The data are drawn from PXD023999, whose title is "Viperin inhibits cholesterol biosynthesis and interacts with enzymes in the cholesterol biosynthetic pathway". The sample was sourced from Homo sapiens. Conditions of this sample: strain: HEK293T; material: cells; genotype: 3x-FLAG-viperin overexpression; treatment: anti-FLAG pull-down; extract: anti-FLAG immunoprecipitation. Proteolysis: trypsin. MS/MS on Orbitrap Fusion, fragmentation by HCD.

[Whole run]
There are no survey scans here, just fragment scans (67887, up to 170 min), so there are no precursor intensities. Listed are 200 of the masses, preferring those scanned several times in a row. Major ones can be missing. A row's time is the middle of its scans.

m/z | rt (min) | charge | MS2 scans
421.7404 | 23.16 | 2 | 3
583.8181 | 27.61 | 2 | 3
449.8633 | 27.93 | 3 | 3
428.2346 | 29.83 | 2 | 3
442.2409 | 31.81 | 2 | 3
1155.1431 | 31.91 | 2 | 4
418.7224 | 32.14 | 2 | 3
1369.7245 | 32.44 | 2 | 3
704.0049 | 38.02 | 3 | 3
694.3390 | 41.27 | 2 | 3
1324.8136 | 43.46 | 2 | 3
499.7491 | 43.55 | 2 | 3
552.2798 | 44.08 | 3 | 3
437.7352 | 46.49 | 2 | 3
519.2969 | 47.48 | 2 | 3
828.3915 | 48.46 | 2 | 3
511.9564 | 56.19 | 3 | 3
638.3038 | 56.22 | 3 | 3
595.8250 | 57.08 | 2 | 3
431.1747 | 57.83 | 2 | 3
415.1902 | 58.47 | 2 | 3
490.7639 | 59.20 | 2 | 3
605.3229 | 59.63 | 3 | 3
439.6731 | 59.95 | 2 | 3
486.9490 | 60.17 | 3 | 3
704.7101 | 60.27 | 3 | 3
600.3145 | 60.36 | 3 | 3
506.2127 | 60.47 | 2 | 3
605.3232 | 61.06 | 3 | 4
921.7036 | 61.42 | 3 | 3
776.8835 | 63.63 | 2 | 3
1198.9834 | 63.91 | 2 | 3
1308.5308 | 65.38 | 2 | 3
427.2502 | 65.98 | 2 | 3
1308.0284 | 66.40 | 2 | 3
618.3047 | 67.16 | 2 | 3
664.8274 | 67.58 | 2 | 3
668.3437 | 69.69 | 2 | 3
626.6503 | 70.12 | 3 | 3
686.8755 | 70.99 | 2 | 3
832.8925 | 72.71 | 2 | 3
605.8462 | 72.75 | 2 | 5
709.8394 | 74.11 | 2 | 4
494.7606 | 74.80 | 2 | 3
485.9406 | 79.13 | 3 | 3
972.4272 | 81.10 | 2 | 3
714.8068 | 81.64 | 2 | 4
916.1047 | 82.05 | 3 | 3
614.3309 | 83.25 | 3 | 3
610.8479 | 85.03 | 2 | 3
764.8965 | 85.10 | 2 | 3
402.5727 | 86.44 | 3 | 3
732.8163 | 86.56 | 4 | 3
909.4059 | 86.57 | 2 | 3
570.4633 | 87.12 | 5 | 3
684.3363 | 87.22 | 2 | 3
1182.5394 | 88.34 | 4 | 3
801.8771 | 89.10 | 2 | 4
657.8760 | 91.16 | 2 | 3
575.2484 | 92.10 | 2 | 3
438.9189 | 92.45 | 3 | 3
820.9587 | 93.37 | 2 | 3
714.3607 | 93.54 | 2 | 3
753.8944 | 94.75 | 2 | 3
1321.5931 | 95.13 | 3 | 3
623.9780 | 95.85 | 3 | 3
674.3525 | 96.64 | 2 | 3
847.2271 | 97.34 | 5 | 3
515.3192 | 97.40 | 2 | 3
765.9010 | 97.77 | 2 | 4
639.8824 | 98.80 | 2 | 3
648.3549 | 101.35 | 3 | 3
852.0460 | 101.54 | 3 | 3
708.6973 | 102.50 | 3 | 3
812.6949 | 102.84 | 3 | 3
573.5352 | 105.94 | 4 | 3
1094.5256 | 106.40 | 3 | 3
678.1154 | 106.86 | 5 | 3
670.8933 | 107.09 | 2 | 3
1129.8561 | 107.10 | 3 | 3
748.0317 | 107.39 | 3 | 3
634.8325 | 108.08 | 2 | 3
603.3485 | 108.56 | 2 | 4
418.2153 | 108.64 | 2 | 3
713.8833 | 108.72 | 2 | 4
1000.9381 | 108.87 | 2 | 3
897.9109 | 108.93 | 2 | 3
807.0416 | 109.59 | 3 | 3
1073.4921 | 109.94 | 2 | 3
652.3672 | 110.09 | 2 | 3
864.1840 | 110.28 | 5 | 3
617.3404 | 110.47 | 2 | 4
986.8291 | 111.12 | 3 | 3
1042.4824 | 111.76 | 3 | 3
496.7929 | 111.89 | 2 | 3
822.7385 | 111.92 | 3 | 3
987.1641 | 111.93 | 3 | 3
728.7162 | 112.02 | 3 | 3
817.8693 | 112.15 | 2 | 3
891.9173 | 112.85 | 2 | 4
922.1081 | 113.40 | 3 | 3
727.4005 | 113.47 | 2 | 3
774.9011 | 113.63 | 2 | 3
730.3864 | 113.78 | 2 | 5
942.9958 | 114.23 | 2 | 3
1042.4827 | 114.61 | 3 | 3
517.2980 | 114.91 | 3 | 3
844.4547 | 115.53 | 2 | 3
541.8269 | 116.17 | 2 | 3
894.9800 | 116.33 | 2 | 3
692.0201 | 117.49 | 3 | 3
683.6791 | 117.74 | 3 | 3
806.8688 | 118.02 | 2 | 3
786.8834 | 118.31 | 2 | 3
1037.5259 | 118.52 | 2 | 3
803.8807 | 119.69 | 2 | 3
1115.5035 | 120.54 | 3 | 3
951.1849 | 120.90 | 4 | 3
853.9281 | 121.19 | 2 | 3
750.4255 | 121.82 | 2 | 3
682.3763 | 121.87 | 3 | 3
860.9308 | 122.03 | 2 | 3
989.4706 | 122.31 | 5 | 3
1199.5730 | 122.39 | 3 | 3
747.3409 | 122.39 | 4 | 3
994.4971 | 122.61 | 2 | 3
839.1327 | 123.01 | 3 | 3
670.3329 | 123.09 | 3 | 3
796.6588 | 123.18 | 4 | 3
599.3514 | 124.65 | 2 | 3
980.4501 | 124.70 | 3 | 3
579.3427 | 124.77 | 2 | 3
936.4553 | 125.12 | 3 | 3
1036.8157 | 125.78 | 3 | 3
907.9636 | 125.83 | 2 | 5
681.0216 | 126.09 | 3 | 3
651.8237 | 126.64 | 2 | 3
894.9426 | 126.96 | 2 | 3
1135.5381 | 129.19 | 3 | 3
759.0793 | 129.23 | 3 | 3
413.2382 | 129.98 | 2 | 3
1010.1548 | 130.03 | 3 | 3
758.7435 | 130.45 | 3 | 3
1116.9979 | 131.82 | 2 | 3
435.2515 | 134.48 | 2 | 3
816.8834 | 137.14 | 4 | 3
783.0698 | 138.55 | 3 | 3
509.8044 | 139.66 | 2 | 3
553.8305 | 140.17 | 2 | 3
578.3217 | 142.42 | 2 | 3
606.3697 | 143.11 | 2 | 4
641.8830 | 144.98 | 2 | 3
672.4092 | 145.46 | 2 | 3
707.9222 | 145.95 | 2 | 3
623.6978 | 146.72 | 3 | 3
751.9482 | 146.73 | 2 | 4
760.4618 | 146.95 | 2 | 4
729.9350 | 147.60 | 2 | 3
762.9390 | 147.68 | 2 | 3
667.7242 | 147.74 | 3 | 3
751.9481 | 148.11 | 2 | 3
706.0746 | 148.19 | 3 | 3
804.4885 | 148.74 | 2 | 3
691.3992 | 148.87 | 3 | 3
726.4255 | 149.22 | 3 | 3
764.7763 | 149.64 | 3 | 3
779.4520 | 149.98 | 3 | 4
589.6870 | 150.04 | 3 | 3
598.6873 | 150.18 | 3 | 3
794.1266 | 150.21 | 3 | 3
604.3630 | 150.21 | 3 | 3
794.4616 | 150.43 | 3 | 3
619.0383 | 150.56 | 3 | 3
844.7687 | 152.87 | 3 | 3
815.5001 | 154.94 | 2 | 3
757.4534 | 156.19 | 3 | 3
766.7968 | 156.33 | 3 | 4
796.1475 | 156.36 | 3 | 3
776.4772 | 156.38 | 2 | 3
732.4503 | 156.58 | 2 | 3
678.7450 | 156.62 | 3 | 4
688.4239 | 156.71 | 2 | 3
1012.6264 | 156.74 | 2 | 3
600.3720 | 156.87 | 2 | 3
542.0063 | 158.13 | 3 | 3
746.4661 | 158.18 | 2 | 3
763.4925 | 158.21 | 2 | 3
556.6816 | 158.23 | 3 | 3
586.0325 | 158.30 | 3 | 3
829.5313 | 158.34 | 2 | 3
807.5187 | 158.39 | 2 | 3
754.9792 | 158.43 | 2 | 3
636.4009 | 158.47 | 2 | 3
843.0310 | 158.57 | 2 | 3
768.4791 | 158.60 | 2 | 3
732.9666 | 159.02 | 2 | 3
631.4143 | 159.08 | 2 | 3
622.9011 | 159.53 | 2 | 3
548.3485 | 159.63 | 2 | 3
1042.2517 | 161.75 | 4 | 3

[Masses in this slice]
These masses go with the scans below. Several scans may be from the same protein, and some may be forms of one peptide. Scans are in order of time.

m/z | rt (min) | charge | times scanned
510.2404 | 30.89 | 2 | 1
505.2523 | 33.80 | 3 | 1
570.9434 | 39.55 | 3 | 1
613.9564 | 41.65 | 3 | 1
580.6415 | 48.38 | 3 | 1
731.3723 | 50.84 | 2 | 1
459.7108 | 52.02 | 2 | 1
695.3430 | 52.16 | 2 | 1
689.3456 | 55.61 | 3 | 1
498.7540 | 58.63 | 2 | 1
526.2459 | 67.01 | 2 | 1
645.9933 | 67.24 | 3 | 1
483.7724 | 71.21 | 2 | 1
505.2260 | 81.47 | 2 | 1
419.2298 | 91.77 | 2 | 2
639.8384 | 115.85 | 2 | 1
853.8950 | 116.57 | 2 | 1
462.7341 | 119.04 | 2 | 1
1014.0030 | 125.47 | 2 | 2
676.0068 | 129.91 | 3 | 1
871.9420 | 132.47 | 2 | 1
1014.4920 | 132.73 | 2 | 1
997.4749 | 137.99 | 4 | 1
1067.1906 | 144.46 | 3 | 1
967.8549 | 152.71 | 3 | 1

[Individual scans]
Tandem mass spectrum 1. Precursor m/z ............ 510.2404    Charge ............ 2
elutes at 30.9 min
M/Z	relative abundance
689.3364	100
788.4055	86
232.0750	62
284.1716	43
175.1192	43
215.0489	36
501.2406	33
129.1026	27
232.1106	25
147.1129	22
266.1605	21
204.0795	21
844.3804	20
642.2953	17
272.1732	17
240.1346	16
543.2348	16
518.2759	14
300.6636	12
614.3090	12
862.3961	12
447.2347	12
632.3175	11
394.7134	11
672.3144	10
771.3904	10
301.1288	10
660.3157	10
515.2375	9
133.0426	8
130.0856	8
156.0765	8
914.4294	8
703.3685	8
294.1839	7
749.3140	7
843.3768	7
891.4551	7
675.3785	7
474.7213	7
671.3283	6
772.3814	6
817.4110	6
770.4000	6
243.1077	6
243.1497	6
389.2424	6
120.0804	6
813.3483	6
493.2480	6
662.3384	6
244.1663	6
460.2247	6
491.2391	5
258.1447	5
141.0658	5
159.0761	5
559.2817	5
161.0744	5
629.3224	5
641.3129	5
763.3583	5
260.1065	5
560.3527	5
Fragment assignments:
147.1129  y1
284.1716  y2
447.2347  y3
518.2759  y4
632.3175  y5
689.3364  y6
788.4055  y7
474.7213  y8++
232.0750  b2
129.1026  y1-H2O
130.0856  y1-NH3
266.1605  y2-H2O
672.3144  y6-NH3
204.0795  a2
232.1106  int. C(+57.02)V-CO
243.1077  int. GNA
260.1065  int. C(+57.02)V
301.1288  int. YH
133.0426  C(cam) immonium
Plausible peptides: {"AC(+57.02)VGNAYHK": "confident"}
Protein: Nuclear pore complex protein Nup50 (NUP50, Q9UKX7)

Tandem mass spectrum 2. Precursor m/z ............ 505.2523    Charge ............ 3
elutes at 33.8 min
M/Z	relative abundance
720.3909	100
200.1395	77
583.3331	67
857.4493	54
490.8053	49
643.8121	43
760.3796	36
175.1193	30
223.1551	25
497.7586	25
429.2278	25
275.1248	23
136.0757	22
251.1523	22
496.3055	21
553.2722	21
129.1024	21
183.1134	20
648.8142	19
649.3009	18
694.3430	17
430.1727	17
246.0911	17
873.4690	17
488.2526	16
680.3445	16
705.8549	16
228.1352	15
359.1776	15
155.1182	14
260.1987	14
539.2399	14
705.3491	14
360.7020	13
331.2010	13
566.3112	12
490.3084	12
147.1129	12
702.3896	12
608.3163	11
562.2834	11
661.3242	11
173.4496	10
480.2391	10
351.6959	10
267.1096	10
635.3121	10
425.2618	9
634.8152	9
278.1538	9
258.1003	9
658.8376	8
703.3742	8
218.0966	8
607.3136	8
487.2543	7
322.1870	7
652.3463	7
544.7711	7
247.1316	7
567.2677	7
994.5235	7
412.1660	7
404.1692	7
Fragment assignments:
175.1193  y1
425.2618  y3
496.3055  y4
583.3331  y5
720.3909  y6
360.7020  y6++
857.4493  y7
429.2278  y7++
497.7586  y8++
562.2834  y9++
643.8121  y10++
228.1352  b2
566.3112  y5-NH3
702.3896  y6-H2O
703.3742  y6-NH3
351.6959  y6-H2O++
553.2722  y9-H2O++
634.8152  y10-H2O++
200.1395  a2
223.1551  int. HL-CO
247.1316  int. HH-CO
251.1523  int. HL
267.1096  int. EH
275.1248  int. HH
322.1870  int. AHL
404.1692  int. EHH
412.1660  int. YEH-H2O
430.1727  int. YEH
136.0757  Y immonium
635.3121  y10-H2O++ iso1
Plausible peptides: {"NLYEHHHSAHLR": "confident"}
Protein: Lanosterol synthase (LSS, P48449)

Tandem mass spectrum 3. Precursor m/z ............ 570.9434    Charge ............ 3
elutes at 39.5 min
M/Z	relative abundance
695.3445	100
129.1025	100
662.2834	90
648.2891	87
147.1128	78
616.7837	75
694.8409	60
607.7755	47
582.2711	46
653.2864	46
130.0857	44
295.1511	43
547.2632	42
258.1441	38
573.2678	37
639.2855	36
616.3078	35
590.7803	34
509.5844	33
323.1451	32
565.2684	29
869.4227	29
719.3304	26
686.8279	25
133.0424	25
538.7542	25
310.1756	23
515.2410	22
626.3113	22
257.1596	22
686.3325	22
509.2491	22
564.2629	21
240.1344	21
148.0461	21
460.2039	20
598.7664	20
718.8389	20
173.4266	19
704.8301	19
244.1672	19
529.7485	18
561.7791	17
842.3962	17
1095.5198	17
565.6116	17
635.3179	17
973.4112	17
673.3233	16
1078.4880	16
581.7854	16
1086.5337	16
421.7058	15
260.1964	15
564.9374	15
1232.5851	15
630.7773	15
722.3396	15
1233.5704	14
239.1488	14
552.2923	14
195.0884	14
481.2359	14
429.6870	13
Fragment assignments:
147.1128  y1
635.3179  y5
722.3396  y6
869.4227  y7
1095.5198  y9
626.3113  y10++
694.8409  y11++
509.2491  y12+++
547.2632  y14+++
323.1451  b4
460.2039  b5
616.3078  b6
842.3962  b8
421.7058  b8++
538.7542  b10++
582.2711  b11++
662.2834  b12++
718.8389  b13++
129.1025  y1-H2O
130.0857  y1-NH3
257.1596  y2-H2O
258.1441  y2-NH3
1078.4880  y9-NH3
686.3325  y11-NH3++
695.3445  b7-H2O
529.7485  b10-H2O++
573.2678  b11-H2O++
653.2864  b12-H2O++
295.1511  a4
564.9374  precursor-H2O+++
565.2684  precursor-NH3+++
195.0884  int. GH
133.0424  C(cam) immonium
509.5844  y12+++ iso1
686.8279  y11-NH3++ iso1
Plausible peptides: {"AGGHHRPEFSSC(+57.02)LQK": "confident"}
Protein: Lanosterol synthase (LSS, P48449)

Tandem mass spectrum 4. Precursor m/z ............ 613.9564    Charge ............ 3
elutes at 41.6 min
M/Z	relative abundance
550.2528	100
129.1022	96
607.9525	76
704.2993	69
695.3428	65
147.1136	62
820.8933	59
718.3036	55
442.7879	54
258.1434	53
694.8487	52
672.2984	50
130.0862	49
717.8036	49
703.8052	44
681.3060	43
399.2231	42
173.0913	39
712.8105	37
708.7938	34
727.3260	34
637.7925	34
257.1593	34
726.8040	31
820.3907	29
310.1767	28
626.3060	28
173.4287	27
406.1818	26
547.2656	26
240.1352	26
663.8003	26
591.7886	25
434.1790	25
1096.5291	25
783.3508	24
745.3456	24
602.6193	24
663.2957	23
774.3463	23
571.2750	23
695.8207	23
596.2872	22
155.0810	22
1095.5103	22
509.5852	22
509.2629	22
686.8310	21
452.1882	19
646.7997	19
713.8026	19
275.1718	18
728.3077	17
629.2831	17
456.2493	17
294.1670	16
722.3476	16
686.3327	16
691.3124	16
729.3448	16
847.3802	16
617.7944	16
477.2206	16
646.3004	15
Compared with scan 3, the neutral mass is about 129.04 Da heavier. Shared peaks include scan 3's y1, y6, y9, y10++, y11++ and y14+++. Shifted by that mass, divided by the ion's charge: scan 3's b4 to 452.1882 (b5 here), b6 to 745.3456 (b7 here), b11++ to 646.7997 (b12++ here), b12++ to 726.8040 (b13++ here), b13++ to 783.3508 (b14++ here).
Fragment assignments:
147.1136  y1
275.1718  y2
722.3476  y6
1095.5103  y9
626.3060  y10++
694.8487  y11++
820.3907  y14++
547.2656  y14+++
452.1882  b5
745.3456  b7
646.7997  b12++
726.8040  b13++
783.3508  b14++
847.3802  b15++
129.1022  y1-H2O
130.0862  y1-NH3
257.1593  y2-H2O
258.1434  y2-NH3
617.7944  y10-NH3++
686.3327  y11-NH3++
434.1790  b5-H2O
727.3260  b7-H2O
728.3077  b7-NH3
477.2206  b9-H2O++
637.7925  b12-H2O++
717.8036  b13-H2O++
718.3036  b13-NH3++
774.3463  b14-H2O++
173.0913  a2
607.9525  precursor-H2O+++
294.1670  int. HR
686.8310  y11-NH3++ iso1
Plausible peptides: {"EAGGHHRPEFSSC(+57.02)LQK": "confident"}
Protein: Lanosterol synthase (LSS, P48449)

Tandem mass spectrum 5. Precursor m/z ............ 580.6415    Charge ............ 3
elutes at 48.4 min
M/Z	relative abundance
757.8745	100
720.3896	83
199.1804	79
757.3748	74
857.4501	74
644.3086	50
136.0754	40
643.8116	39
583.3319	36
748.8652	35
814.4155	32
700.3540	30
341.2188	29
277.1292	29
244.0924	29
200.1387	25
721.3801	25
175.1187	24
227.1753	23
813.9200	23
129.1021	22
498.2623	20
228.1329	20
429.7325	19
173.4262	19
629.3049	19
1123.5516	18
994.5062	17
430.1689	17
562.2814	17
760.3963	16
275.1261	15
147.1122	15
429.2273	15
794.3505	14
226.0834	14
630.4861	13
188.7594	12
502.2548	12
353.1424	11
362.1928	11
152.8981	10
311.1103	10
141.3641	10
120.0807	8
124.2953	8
Against scan 2, the neutral mass is about 226.17 Da heavier. The peaks in common include that scan's y1, y5, y6, y7, y7++, y9++ and y10++.
Fragment assignments:
175.1187  y1
583.3319  y5
720.3896  y6
857.4501  y7
429.2273  y7++
994.5062  y8
1123.5516  y9
562.2814  y9++
643.8116  y10++
700.3540  y11++
757.3748  y12++
813.9200  y13++
227.1753  b2
341.2188  b3
748.8652  y12-NH3++
502.2548  b8-NH3++
199.1804  a2
200.1387  int. LN-CO
228.1329  int. LN
275.1261  int. HH
136.0754  Y immonium
644.3086  y10++ iso1
757.8745  y12++ iso1
814.4155  y13++ iso1
Plausible peptides: {"LLNLYEHHHSAHLR": "confident"}
Protein: Lanosterol synthase (LSS, P48449)

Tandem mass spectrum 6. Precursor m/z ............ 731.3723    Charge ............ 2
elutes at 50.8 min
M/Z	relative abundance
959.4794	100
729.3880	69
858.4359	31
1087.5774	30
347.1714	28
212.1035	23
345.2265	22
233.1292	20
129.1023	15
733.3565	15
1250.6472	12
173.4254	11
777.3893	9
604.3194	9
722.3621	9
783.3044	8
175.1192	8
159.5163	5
Fragment assignments:
175.1192  y1
345.2265  y3
729.3880  y7
858.4359  y8
959.4794  y9
1087.5774  y10
1250.6472  y11
212.1035  b3
604.3194  b6
733.3565  b7
722.3621  precursor-H2O++
Plausible peptides: {"GGPYKTEPATDLGR": "confident"}
Protein: Lanosterol synthase (LSS, P48449)

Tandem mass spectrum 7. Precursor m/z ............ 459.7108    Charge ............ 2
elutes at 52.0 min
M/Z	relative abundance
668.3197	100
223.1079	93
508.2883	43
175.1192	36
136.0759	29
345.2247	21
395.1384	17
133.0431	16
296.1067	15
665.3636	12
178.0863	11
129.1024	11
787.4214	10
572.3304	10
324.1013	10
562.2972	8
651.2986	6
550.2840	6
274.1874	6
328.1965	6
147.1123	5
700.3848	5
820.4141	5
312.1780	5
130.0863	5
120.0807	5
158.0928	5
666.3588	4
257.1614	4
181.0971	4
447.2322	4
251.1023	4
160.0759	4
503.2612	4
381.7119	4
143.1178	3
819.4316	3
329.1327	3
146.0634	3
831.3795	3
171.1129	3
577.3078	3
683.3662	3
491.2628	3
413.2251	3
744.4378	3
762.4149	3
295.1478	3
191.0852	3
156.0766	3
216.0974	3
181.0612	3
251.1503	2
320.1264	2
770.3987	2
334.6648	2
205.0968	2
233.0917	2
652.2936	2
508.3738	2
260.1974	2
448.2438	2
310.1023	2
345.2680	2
Fragment assignments:
175.1192  y1
274.1874  y2
345.2247  y3
508.2883  y4
668.3197  y5
334.6648  y5++
831.3795  y6
251.1023  b2
158.0928  y1-NH3
257.1614  y2-NH3
328.1965  y3-NH3
491.2628  y4-NH3
651.2986  y5-NH3
233.0917  b2-H2O
223.1079  a2
143.1178  int. AV-CO
171.1129  int. AV
296.1067  int. YC(+57.02)-CO
324.1013  int. YC(+57.02)
395.1384  int. C(+57.02)YA
133.0431  C(cam) immonium
136.0759  Y immonium
Plausible peptides: {"SYC(+57.02)YAVR": "confident"}
Protein: Lanosterol synthase (LSS, P48449)

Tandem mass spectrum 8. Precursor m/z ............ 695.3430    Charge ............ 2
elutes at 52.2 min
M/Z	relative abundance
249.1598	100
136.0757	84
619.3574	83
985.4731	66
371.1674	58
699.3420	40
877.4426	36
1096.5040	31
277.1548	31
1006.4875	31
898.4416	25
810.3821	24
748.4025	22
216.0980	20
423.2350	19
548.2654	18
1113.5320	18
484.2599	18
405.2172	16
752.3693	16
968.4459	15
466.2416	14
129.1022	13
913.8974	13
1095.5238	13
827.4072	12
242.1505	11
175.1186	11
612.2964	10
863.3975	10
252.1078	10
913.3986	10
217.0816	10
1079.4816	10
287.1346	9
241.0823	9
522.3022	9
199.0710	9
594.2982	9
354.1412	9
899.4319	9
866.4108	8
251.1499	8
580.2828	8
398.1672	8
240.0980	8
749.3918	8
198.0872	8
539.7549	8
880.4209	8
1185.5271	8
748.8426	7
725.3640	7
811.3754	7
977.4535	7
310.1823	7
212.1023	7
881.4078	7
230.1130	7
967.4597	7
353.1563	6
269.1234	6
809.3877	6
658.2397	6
Fragment assignments:
371.1674  y3
484.2599  y4
699.3420  y6
827.4072  y7
898.4416  y8
985.4731  y9
1113.5320  y10
277.1548  b2
405.2172  b3
216.0980  y2-H2O
217.0816  y2-NH3
353.1563  y3-H2O
354.1412  y3-NH3
466.2416  y4-H2O
594.2982  y5-H2O
809.3877  y7-H2O
810.3821  y7-NH3
880.4209  y8-H2O
881.4078  y8-NH3
967.4597  y9-H2O
968.4459  y9-NH3
1095.5238  y10-H2O
1096.5040  y10-NH3
548.2654  y10-H2O++
249.1598  a2
242.1505  int. LQ
251.1499  int. IH
252.1078  int. HN
269.1234  int. QSA-H2O
287.1346  int. QSA
136.0757  Y immonium
Plausible peptides: {"YLQSAQSQIHNT": "confident"}
Protein: Lanosterol synthase (LSS, P48449)

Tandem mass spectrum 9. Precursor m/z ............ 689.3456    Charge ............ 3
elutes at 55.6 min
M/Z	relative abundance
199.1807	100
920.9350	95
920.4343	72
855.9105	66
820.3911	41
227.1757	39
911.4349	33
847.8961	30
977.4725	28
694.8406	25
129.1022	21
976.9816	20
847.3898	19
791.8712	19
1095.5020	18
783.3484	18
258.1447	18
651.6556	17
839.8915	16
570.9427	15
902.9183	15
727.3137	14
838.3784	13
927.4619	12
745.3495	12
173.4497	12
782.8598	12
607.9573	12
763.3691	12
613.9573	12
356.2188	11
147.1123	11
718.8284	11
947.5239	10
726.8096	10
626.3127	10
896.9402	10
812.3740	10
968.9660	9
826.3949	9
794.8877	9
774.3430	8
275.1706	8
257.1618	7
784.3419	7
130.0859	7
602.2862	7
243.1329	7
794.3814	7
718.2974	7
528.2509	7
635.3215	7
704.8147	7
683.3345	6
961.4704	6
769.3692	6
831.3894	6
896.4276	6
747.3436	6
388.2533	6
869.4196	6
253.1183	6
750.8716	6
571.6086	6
Relative to scan 4, the neutral mass is about 226.17 Da heavier. Recurring here: that scan's y1, y2, y9, y10++, y11++ and y14++. Shifted by that mass, divided by the ion's charge: that scan's b13++ to 839.8915 (b15++ here), b14++ to 896.4276 (b16++ here).
Fragment assignments:
147.1123  y1
275.1706  y2
388.2533  y3
635.3215  y5
869.4196  y7
1095.5020  y9
626.3127  y10++
694.8406  y11++
763.3691  y12++
791.8712  y13++
820.3911  y14++
855.9105  y15++
570.9427  y15+++
920.4343  y16++
613.9573  y16+++
976.9816  y17++
651.6556  y17+++
227.1757  b2
356.2188  b3
839.8915  b15++
896.4276  b16++
129.1022  y1-H2O
130.0859  y1-NH3
257.1618  y2-H2O
258.1447  y2-NH3
847.3898  y15-NH3++
911.4349  y16-H2O++
750.8716  b14-H2O++
831.3894  b15-NH3++
199.1807  a2
683.3345  precursor-H2O+++
243.1329  int. LE
847.8961  y15-NH3++ iso1
920.9350  y16++ iso1
Plausible peptides: {"LLEAGGHHRPEFSSC(+57.02)LQK": "confident"}
Protein: Lanosterol synthase (LSS, P48449)

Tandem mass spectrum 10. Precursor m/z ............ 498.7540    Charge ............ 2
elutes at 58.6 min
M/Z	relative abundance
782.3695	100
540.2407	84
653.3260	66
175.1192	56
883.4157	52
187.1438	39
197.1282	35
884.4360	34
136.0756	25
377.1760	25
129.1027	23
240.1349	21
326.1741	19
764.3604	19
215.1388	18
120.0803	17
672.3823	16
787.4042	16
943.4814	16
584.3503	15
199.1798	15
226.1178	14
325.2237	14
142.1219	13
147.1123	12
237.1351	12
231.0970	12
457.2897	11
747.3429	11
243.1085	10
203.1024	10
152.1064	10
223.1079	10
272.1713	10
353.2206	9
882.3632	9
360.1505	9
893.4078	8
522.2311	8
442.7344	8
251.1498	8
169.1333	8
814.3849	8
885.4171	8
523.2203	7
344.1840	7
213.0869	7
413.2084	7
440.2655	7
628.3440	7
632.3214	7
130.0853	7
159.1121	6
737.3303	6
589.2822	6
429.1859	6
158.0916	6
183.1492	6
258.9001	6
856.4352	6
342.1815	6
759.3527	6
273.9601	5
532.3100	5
Fragment assignments:
175.1192  y1
377.1760  y3
540.2407  y4
653.3260  y5
782.3695  y6
883.4157  y7
215.1388  b2
344.1840  b3
158.0916  y1-NH3
360.1505  y3-NH3
522.2311  y4-H2O
523.2203  y4-NH3
764.3604  y6-H2O
197.1282  b2-H2O
326.1741  b3-H2O
187.1438  a2
203.1024  int. TE-CO
213.0869  int. TE-H2O
231.0970  int. TE
136.0756  Y immonium
Plausible peptides: {"LTEIYSDR": "confident"}
Protein: E3 ubiquitin-protein ligase TRIM33 (TRIM33, Q9UPN9)

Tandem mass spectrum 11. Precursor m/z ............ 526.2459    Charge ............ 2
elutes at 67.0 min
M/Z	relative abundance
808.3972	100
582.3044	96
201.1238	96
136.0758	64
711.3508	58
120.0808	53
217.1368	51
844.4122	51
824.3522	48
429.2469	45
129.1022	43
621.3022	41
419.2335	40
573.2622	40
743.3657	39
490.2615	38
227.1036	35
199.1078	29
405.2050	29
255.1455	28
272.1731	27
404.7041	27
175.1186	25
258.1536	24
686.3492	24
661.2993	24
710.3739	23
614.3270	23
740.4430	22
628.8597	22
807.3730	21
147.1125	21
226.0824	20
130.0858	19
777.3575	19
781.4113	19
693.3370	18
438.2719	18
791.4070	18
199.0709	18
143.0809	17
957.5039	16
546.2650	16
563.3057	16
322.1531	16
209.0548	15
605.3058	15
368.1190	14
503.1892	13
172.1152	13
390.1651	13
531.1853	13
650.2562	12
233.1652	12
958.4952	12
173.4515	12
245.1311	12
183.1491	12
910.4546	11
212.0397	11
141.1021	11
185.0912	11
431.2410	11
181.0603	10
Fragment assignments:
175.1186  y1
272.1731  y2
419.2335  y3
582.3044  y4
711.3508  y5
808.3972  y6
404.7041  y6++
255.1455  y2-NH3
693.3370  y5-H2O
226.0824  b2-H2O
390.1651  int. PEY
120.0808  F immonium
136.0758  Y immonium
Plausible peptides: {"ENPEYFPR": "confident"}
Protein: Mitochondrial dynamics protein MIEF1 (MIEF1, Q9NQG6)

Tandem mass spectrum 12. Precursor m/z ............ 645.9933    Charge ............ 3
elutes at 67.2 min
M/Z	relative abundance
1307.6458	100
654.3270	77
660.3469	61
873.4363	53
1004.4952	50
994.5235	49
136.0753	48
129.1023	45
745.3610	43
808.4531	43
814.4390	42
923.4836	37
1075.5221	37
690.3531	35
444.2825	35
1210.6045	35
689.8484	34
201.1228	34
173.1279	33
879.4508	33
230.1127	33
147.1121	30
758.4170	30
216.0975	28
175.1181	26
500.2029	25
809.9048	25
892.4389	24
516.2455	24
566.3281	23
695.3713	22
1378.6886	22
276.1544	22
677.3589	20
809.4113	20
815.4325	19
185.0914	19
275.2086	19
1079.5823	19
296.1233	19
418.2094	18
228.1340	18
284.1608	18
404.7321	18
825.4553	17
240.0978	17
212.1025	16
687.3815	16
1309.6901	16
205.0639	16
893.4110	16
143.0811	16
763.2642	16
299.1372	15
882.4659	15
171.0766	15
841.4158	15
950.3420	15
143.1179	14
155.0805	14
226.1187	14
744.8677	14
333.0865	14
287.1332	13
Fragment assignments:
147.1121  y1
275.2086  y2
566.3281  y4
695.3713  y5
808.4531  y6
404.7321  y6++
923.4836  y7
994.5235  y8
1210.6045  y10
1307.6458  y11
654.3270  y11++
1378.6886  y12
689.8484  y12++
201.1228  b2
129.1023  y1-H2O
677.3589  y5-H2O
744.8677  y13-H2O++
745.3610  y13-NH3++
284.1608  b3-H2O
173.1279  a2
185.0914  int. PS
212.1025  int. TQ-H2O
230.1127  int. TQ
136.0753  Y immonium
690.3531  y12++ iso1
Plausible peptides: {"ISTQQAPSEADLEQYKK": "confident"}
Protein: Sec1 family domain-containing protein 1 (SCFD1, Q8WVM8)

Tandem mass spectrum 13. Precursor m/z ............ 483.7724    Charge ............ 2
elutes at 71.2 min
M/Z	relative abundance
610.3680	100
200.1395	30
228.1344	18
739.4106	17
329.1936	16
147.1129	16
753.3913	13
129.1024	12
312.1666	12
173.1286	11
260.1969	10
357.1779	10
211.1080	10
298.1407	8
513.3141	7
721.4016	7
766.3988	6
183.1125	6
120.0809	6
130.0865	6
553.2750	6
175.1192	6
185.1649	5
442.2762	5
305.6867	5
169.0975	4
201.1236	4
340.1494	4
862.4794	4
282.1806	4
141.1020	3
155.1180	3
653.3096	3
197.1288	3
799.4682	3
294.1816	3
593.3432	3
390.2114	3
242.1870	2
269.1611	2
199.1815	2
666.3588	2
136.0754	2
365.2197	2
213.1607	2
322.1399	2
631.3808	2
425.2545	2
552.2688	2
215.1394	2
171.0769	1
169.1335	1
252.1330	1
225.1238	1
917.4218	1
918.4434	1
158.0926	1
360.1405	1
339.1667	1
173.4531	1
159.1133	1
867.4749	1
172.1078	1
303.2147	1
Fragment assignments:
175.1192  y1
329.1936  y3
442.2762  y4
513.3141  y5
610.3680  y6
305.6867  y6++
739.4106  y7
228.1344  b2
357.1779  b3
158.0926  y1-NH3
312.1666  y3-NH3
425.2545  y4-NH3
593.3432  y6-NH3
721.4016  y7-H2O
211.1080  b2-NH3
339.1667  b3-H2O
340.1494  b3-NH3
200.1395  a2
141.1020  int. PA-CO
169.0975  int. PA
282.1806  int. PAL
298.1407  int. EPA
Plausible peptides: {"NLEPALPGR": "confident"}
Protein: Mortality factor 4-like protein 2 (MORF4L2, Q15014)

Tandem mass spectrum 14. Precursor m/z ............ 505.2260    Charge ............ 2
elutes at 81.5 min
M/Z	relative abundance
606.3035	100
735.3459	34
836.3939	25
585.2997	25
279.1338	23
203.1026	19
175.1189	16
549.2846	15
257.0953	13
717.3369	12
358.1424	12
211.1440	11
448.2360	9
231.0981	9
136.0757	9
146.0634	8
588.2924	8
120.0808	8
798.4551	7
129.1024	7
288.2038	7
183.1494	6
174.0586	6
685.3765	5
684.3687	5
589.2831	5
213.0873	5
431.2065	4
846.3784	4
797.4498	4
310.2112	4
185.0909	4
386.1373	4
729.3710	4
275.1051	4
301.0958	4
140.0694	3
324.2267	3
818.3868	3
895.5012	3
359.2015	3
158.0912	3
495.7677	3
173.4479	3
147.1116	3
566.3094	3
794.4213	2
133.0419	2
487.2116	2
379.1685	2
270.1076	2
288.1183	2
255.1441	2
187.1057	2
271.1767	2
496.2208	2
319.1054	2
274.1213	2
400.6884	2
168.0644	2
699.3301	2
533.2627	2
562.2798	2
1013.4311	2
Fragment assignments:
175.1189  y1
288.2038  y2
448.2360  y3
549.2846  y4
606.3035  y5
735.3459  y6
836.3939  y7
174.0586  b1
275.1051  b2
158.0912  y1-NH3
271.1767  y2-NH3
431.2065  y3-NH3
588.2924  y5-H2O
589.2831  y5-NH3
717.3369  y6-H2O
818.3868  y7-H2O
257.0953  b2-H2O
386.1373  b3-H2O
146.0634  a1
496.2208  precursor-H2O++
203.1026  int. TE-CO
213.0873  int. TE-H2O
231.0981  int. TE
270.1076  int. TEG-H2O
274.1213  int. C(+57.02)L
288.1183  int. TEG
301.0958  int. GTC(+57.02)-H2O
319.1054  int. GTC(+57.02)
133.0419  C(cam) immonium
Plausible peptides: {"(+42.01)-MTEGTC(+57.02)LR": "confident"}
Protein: Lanosterol synthase (LSS, P48449)
Probably co-isolated: LPLVPESPR (2+, m/z 504.30): b2 211.1440, b3 324.2267, y3 359.2015, y5 585.2997, y6 684.3687, y7 797.4498

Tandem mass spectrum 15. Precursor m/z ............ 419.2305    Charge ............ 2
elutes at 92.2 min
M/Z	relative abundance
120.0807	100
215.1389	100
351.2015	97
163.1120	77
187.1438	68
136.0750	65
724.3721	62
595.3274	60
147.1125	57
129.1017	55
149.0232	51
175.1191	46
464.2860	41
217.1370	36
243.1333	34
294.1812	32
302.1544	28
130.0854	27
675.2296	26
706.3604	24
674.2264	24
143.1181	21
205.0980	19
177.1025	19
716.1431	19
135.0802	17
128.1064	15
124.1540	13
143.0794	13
Fragment assignments:
147.1125  y1
294.1812  y2
351.2015  y3
464.2860  y4
595.3274  y5
724.3721  y6
243.1333  b2
129.1017  y1-H2O
130.0854  y1-NH3
706.3604  y6-H2O
215.1389  a2
177.1025  int. GF-CO
205.0980  int. GF
302.1544  int. MIG
120.0807  F immonium
Plausible peptides: {"LEMIGFK": "confident"}
Protein: Conserved oligomeric Golgi complex subunit 2 (COG2, Q14746)

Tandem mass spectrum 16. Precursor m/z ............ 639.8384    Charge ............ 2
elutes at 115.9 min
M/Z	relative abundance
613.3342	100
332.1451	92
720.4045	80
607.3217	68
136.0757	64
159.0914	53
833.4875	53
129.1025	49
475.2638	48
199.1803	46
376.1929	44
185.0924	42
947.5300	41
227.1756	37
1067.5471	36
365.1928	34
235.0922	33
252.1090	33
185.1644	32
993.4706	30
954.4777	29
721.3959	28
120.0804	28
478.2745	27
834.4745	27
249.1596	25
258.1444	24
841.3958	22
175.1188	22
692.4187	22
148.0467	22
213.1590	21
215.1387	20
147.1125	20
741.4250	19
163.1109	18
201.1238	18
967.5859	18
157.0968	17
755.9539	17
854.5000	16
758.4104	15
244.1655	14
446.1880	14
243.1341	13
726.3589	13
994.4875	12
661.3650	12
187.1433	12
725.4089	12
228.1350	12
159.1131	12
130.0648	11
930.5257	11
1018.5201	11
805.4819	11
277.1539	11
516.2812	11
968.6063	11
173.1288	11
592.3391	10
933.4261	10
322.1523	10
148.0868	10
Fragment assignments:
235.0922  y2
332.1451  y3
446.1880  y4
252.1090  b3
365.1928  b4
478.2745  b5
607.3217  b6
720.4045  b7
833.4875  b8
947.5300  b9
Plausible peptides: {"GGHLLELLNPSE": "confident"}
Protein: Lanosterol synthase (LSS, P48449)

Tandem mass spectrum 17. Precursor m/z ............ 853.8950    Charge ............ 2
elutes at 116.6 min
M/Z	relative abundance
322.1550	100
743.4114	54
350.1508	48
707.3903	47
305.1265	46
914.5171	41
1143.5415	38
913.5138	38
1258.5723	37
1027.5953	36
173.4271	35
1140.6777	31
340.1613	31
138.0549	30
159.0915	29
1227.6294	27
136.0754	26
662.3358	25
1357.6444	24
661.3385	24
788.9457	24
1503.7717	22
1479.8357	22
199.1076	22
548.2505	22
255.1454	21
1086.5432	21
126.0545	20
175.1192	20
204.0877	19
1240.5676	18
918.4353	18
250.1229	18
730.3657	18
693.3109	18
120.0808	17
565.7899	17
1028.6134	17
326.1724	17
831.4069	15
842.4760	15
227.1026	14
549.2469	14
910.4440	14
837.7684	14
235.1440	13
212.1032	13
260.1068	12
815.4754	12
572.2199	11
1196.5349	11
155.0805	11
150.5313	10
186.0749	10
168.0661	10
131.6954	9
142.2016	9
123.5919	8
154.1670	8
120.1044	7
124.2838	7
Fragment assignments:
255.1454  y2
831.4069  y7
918.4353  y8
1143.5415  y11
1258.5723  y12
1357.6444  y13
350.1508  b2
1240.5676  y12-H2O
322.1550  a2
120.0808  F immonium
136.0754  Y immonium
159.0915  W immonium
Plausible peptides: {"WYVDGPASTAFQEHV": "confident"}
Protein: Lanosterol synthase (LSS, P48449)

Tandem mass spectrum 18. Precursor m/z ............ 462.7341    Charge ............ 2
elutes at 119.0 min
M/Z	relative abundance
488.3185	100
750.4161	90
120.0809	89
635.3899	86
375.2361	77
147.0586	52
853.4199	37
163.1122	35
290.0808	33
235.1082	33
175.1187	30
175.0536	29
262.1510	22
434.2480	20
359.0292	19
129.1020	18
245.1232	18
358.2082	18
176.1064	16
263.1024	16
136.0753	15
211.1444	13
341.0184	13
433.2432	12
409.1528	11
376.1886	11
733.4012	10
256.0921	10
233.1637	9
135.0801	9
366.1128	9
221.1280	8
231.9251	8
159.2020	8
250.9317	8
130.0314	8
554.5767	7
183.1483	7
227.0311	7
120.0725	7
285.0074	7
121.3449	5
Fragment assignments:
175.1187  y1
262.1510  y2
375.2361  y3
488.3185  y4
635.3899  y5
750.4161  y6
853.4199  y7
175.0536  b2
290.0808  b3
245.1232  y2-NH3
358.2082  y3-NH3
147.0586  a2
235.1082  int. DF-CO
263.1024  int. DF
366.1128  int. CDF
376.1886  int. DFL
120.0809  F immonium
Plausible peptides: {"ACDFLLSR": "confident"}
Protein: Lanosterol synthase (LSS, P48449)

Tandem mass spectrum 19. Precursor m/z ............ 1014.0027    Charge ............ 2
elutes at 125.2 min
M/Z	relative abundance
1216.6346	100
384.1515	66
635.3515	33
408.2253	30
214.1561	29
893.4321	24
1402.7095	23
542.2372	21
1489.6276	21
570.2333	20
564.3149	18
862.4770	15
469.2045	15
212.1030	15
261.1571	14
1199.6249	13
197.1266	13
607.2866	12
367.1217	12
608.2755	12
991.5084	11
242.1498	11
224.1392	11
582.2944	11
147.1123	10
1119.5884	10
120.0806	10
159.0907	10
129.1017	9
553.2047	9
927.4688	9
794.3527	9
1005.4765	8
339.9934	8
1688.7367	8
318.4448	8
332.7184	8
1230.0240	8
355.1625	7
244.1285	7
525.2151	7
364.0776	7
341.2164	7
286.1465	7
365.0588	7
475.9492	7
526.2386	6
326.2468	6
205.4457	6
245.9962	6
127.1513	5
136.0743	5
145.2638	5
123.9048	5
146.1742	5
Fragment assignments:
147.1123  y1
261.1571  y2
408.2253  y3
564.3149  y5
635.3515  y6
862.4770  y8
991.5084  y9
1119.5884  y10
1216.6346  y11
1402.7095  y12
893.4321  y16++
242.1498  b2
129.1017  y1-H2O
244.1285  y2-NH3
224.1392  b2-H2O
607.2866  b6-H2O
608.2755  b6-NH3
794.3527  b7-NH3
214.1561  a2
1005.4765  precursor-NH3++
212.1030  int. PN
341.2164  int. IAGV
355.1625  int. PQE
384.1515  int. PNGD
469.2045  int. PQEN
570.2333  int. PNGDW
120.0806  F immonium
159.0907  W immonium
Plausible peptides: {"QLPNGDWPQENIAGVFNK": "confident"}
Protein: Lanosterol synthase (LSS, P48449)

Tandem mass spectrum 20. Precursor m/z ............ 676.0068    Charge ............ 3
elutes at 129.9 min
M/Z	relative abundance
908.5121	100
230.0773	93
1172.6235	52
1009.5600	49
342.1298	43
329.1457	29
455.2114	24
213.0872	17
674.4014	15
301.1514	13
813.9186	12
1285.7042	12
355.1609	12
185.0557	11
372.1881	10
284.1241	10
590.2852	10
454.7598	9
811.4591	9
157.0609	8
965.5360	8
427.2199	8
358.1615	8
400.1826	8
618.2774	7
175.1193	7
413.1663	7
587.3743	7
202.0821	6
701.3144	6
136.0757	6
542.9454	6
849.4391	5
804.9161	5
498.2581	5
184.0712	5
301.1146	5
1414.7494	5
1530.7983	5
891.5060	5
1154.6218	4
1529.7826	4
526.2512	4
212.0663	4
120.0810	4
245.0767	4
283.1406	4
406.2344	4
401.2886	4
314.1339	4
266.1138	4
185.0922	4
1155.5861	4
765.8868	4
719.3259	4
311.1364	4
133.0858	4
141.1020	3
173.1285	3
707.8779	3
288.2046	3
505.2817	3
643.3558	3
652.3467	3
Fragment assignments:
175.1193  y1
288.2046  y2
401.2886  y3
587.3743  y4
674.4014  y5
811.4591  y6
406.2344  y6++
908.5121  y7
454.7598  y7++
1009.5600  y8
505.2817  y8++
1172.6235  y9
1285.7042  y10
643.3558  y10++
1414.7494  y11
707.8779  y11++
1529.7826  y12
813.9186  y13++
849.4391  y14++
230.0773  b2
329.1457  b3
400.1826  b4
1154.6218  y9-H2O
1155.5861  y9-NH3
804.9161  y13-H2O++
212.0663  b2-H2O
311.1364  b3-H2O
202.0821  a2
301.1514  a3
372.1881  a4
185.0922  int. PD-CO
213.0872  int. PD
245.0767  int. DE
284.1241  int. APD
342.1298  int. PDE
358.1615  int. DEL
413.1663  int. APDE
455.2114  int. PDEL
618.2774  int. PDELY
719.3259  int. PDELYT
136.0757  Y immonium
1530.7983  y12 iso1
Plausible peptides: {"NN(+0.98)VAPDELYTPHSWLLR": "likely", "N(+0.98)NVAPDELYTPHSWLLR": "unlikely"}
Localization is not certain.
Protein: Lanosterol synthase (LSS, P48449)

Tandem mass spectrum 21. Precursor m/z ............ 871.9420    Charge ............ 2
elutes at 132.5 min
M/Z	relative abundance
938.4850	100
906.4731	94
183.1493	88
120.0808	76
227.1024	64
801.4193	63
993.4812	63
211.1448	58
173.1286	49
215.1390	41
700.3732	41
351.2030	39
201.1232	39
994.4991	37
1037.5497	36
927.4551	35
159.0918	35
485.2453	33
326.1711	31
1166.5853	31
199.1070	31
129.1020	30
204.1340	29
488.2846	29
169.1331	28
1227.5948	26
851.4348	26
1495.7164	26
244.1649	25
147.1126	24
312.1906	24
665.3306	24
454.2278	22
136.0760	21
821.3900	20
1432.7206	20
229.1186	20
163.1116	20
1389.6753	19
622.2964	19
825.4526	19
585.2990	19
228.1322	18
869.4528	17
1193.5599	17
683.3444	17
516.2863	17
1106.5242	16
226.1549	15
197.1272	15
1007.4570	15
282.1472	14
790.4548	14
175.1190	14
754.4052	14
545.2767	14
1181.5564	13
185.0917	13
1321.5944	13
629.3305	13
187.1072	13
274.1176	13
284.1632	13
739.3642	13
Fragment assignments:
147.1126  y1
204.1340  y2
351.2030  y3
906.4731  y9
993.4812  y10
1227.5948  y12
211.1448  b2
312.1906  b3
516.2863  b5
129.1020  y1-H2O
187.1072  y2-NH3
585.2990  b6-H2O
183.1493  a2
488.2846  a5
120.0808  F immonium
Plausible peptides: {"PLTGFSFSPGNSSLFGK": "confident"}
Protein: Nuclear pore complex protein Nup50 (NUP50, Q9UKX7)

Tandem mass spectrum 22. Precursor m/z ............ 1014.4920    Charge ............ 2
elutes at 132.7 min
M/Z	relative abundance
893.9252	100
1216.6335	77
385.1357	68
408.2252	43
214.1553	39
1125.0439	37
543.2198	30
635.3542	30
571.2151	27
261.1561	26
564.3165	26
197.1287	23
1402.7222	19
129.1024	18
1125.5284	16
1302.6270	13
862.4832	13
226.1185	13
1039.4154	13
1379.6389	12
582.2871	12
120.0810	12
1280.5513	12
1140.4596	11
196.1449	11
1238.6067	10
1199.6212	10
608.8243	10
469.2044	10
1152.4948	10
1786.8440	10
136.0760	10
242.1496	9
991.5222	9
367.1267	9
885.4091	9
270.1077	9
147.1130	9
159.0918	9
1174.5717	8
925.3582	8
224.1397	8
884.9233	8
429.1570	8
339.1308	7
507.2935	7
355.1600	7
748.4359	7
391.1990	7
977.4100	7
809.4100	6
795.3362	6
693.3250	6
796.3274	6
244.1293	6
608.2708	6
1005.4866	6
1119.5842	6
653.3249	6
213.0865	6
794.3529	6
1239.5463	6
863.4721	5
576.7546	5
Against scan 19, the neutral mass is about 0.98 Da heavier. Shared peaks include that scan's y3, y5, y6, y8, y9, y10, y11 and y12. Moved by the same mass, divided by the ion's charge: scan 19's y16++ to 893.9252.
Fragment assignments:
147.1130  y1
261.1561  y2
408.2252  y3
507.2935  y4
564.3165  y5
635.3542  y6
748.4359  y7
862.4832  y8
991.5222  y9
1119.5842  y10
1216.6335  y11
608.8243  y11++
1402.7222  y12
1786.8440  y16
893.9252  y16++
242.1496  b2
1280.5513  b11
129.1024  y1-H2O
244.1293  y2-NH3
391.1990  y3-NH3
884.9233  y16-H2O++
885.4091  y16-NH3++
224.1397  b2-H2O
608.2708  b6-H2O
794.3529  b7-H2O
795.3362  b7-NH3
214.1553  a2
1005.4866  precursor-H2O++
213.0865  int. PN(+0.98)
226.1185  int. PQ
270.1077  int. PN(+0.98)G
355.1600  int. PQE
385.1357  int. PN(+0.98)GD
469.2044  int. PQEN
571.2151  int. PN(+0.98)GDW
582.2871  int. PQENI
653.3249  int. PQENIA
120.0810  F immonium
159.0918  W immonium
Plausible peptides: {"QLPN(+0.98)GDWPQENIAGVFNK": "probable"}
Protein: Lanosterol synthase (LSS, P48449)

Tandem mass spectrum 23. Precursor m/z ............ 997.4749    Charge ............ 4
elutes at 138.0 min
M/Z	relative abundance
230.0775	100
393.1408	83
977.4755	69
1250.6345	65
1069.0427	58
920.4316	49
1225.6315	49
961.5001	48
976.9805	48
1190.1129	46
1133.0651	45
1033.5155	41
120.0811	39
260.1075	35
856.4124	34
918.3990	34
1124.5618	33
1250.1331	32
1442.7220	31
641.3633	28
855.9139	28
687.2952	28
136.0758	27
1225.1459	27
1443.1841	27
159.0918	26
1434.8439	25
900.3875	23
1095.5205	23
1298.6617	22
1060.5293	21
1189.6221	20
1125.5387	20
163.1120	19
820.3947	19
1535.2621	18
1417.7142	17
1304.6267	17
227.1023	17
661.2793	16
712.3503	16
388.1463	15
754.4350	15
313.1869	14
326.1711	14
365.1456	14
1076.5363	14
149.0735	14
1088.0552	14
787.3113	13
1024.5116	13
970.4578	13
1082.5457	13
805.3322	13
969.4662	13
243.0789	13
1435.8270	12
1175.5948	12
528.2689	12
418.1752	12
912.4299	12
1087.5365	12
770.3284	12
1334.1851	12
Against scan 9, the neutral mass is about 1920.86 Da heavier. Recurring here: scan 9's y9, y14++, y15++, y16++ and y17++.
Fragment assignments:
1095.5205  y9
820.3947  y14++
855.9139  y15++
920.4316  y16++
976.9805  y17++
1033.5155  y18++
1069.0427  y19++
1133.0651  y20++
1189.6221  y21++
1225.1459  y22++
1298.6617  y23++
1334.1851  y24++
1535.2621  y27++
260.1075  b2
418.1752  b4
918.3990  b9
1024.5116  y18-H2O++
1060.5293  y19-NH3++
1124.5618  y20-NH3++
243.0789  b2-NH3
787.3113  b8-H2O
900.3875  b9-H2O
313.1869  int. AIQ
388.1463  int. N(+0.98)GSQ
120.0811  F immonium
159.0918  W immonium
856.4124  y15++ iso1
977.4755  y17++ iso1
Plausible peptides: {"MQGTN(+0.98)GSQIWDTAFAIQALLEAGGHHRPEFSSC(+57.02)LQK": "probable"}
Protein: Lanosterol synthase (LSS, P48449)

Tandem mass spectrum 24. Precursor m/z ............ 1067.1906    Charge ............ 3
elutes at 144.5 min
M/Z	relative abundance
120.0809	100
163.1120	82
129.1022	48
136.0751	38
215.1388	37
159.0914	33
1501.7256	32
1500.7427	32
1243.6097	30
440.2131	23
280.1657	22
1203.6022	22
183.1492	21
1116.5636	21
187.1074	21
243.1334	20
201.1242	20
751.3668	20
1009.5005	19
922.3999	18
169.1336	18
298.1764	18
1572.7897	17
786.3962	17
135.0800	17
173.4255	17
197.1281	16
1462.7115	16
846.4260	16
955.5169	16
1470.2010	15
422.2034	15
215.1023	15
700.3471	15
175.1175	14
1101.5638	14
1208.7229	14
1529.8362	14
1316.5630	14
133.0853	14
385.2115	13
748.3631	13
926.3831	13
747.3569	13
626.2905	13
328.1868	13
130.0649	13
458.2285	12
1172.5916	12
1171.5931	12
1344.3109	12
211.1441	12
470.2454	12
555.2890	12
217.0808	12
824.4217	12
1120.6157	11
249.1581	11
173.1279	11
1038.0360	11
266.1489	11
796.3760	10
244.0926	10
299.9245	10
Fragment assignments:
175.1175  y1
470.2454  y4
1116.5636  y9
1203.6022  y10
1500.7427  y13
786.3962  y14++
243.1334  b2
458.2285  b5
700.3471  b7
955.5169  b10
1171.5931  b12
1470.2010  y28-NH3++
440.2131  b5-H2O
824.4217  b9-H2O
215.1388  a2
328.1868  int. DVL
385.2115  int. LEAA
136.0751  Y immonium
1172.5916  b12 iso1
Plausible peptides: {"EIAGSLEAALTDVLEDAPAESPYC(+57.02)LLASHR isolated at M+1": "probable"}
Protein: Conserved oligomeric Golgi complex subunit 2 (COG2, Q14746)

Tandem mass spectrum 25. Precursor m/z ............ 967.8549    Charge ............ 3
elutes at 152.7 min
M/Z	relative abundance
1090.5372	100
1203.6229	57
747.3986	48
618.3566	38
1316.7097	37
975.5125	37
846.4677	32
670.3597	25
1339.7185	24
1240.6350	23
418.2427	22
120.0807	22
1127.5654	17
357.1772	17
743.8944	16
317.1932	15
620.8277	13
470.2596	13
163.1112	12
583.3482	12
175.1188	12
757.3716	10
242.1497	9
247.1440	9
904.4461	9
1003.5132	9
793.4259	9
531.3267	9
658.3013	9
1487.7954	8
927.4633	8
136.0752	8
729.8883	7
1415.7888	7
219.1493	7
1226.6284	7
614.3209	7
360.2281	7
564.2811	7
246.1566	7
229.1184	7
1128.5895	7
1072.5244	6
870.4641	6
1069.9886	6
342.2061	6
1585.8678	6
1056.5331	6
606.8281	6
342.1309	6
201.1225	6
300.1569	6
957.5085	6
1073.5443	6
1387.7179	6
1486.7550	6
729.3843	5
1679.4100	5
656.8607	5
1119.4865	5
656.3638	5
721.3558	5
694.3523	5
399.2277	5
Fragment assignments:
175.1188  y1
246.1566  y2
317.1932  y3
418.2427  y4
531.3267  y5
618.3566  y6
747.3986  y7
846.4677  y8
975.5125  y9
1090.5372  y10
1203.6229  y11
1316.7097  y12
1415.7888  y13
242.1497  b2
357.1772  b3
470.2596  b4
583.3482  b5
1056.5331  b9
1127.5654  b10
564.2811  b10++
1240.6350  b11
620.8277  b11++
1339.7185  b12
670.3597  b12++
743.8944  b13++
1585.8678  b14
793.4259  b14++
729.3843  y7-H2O
957.5085  y9-H2O
1072.5244  y10-H2O
201.1225  int. SL
219.1493  int. VF-CO
229.1184  int. DL
247.1440  int. VF
300.1569  int. DAL
360.2281  int. LVF
399.2277  int. DALV
120.0807  F immonium
Plausible peptides: {"IQDLIDDKDALVFVLIDEVESLTAAR": "confident"}
Protein: Pachytene checkpoint protein 2 homolog (TRIP13, Q15645)

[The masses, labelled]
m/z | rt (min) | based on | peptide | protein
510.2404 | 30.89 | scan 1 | AC(+57.02)VGNAYHK | NUP50
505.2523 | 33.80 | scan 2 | NLYEHHHSAHLR | LSS
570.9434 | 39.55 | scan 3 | AGGHHRPEFSSC(+57.02)LQK | LSS
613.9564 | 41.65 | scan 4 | EAGGHHRPEFSSC(+57.02)LQK | LSS
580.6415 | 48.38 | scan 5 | LLNLYEHHHSAHLR | LSS
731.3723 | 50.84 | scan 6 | GGPYKTEPATDLGR | LSS
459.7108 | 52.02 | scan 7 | SYC(+57.02)YAVR | LSS
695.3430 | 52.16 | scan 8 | YLQSAQSQIHNT | LSS
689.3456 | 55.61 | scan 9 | LLEAGGHHRPEFSSC(+57.02)LQK | LSS
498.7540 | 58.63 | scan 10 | LTEIYSDR | TRIM33
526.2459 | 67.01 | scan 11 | ENPEYFPR | MIEF1
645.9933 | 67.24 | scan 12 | ISTQQAPSEADLEQYKK | SCFD1
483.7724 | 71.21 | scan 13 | NLEPALPGR | MORF4L2
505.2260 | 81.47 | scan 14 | (+42.01)-MTEGTC(+57.02)LR | LSS
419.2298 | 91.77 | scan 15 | LEMIGFK | COG2
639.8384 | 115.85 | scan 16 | GGHLLELLNPSE | LSS
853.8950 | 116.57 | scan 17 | WYVDGPASTAFQEHV | LSS
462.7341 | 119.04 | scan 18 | ACDFLLSR | LSS
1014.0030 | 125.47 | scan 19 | QLPNGDWPQENIAGVFNK | LSS
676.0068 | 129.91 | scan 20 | NN(+0.98)VAPDELYTPHSWLLR (site uncertain) | LSS
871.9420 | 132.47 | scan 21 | PLTGFSFSPGNSSLFGK | NUP50
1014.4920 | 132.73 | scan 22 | QLPN(+0.98)GDWPQENIAGVFNK | LSS
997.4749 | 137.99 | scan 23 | MQGTN(+0.98)GSQIWDTAFAIQALLEAGGHHRPEFSSC(+57.02)LQK | LSS
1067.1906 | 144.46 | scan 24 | EIAGSLEAALTDVLEDAPAESPYC(+57.02)LLASHR isolated at M+1 | COG2
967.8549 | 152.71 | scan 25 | IQDLIDDKDALVFVLIDEVESLTAAR | TRIP13

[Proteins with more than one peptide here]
- Scans 1 and 21: 2 peptides of Nuclear pore complex protein Nup50 (NUP50, Q9UKX7). These scans cover residues 150-158 and 289-305 of its 468 residues.
- Scans 2, 3, 4, 5, 6, 7, 8, 9, 14, 16, 17, 18, 19, 20, 22 and 23: 15 peptides of Lanosterol synthase (LSS, P48449). These scans cover residues 1-8, 11-24, 241-247, 278-294, 299-312, 348-362, 378-413, 508-519, 615-622, 641-652 and 681-698 of its 732 residues.
- Scans 15 and 24: 2 peptides of Conserved oligomeric Golgi complex subunit 2 (COG2, Q14746). These scans cover residues 392-421 and 538-544 of its 738 residues.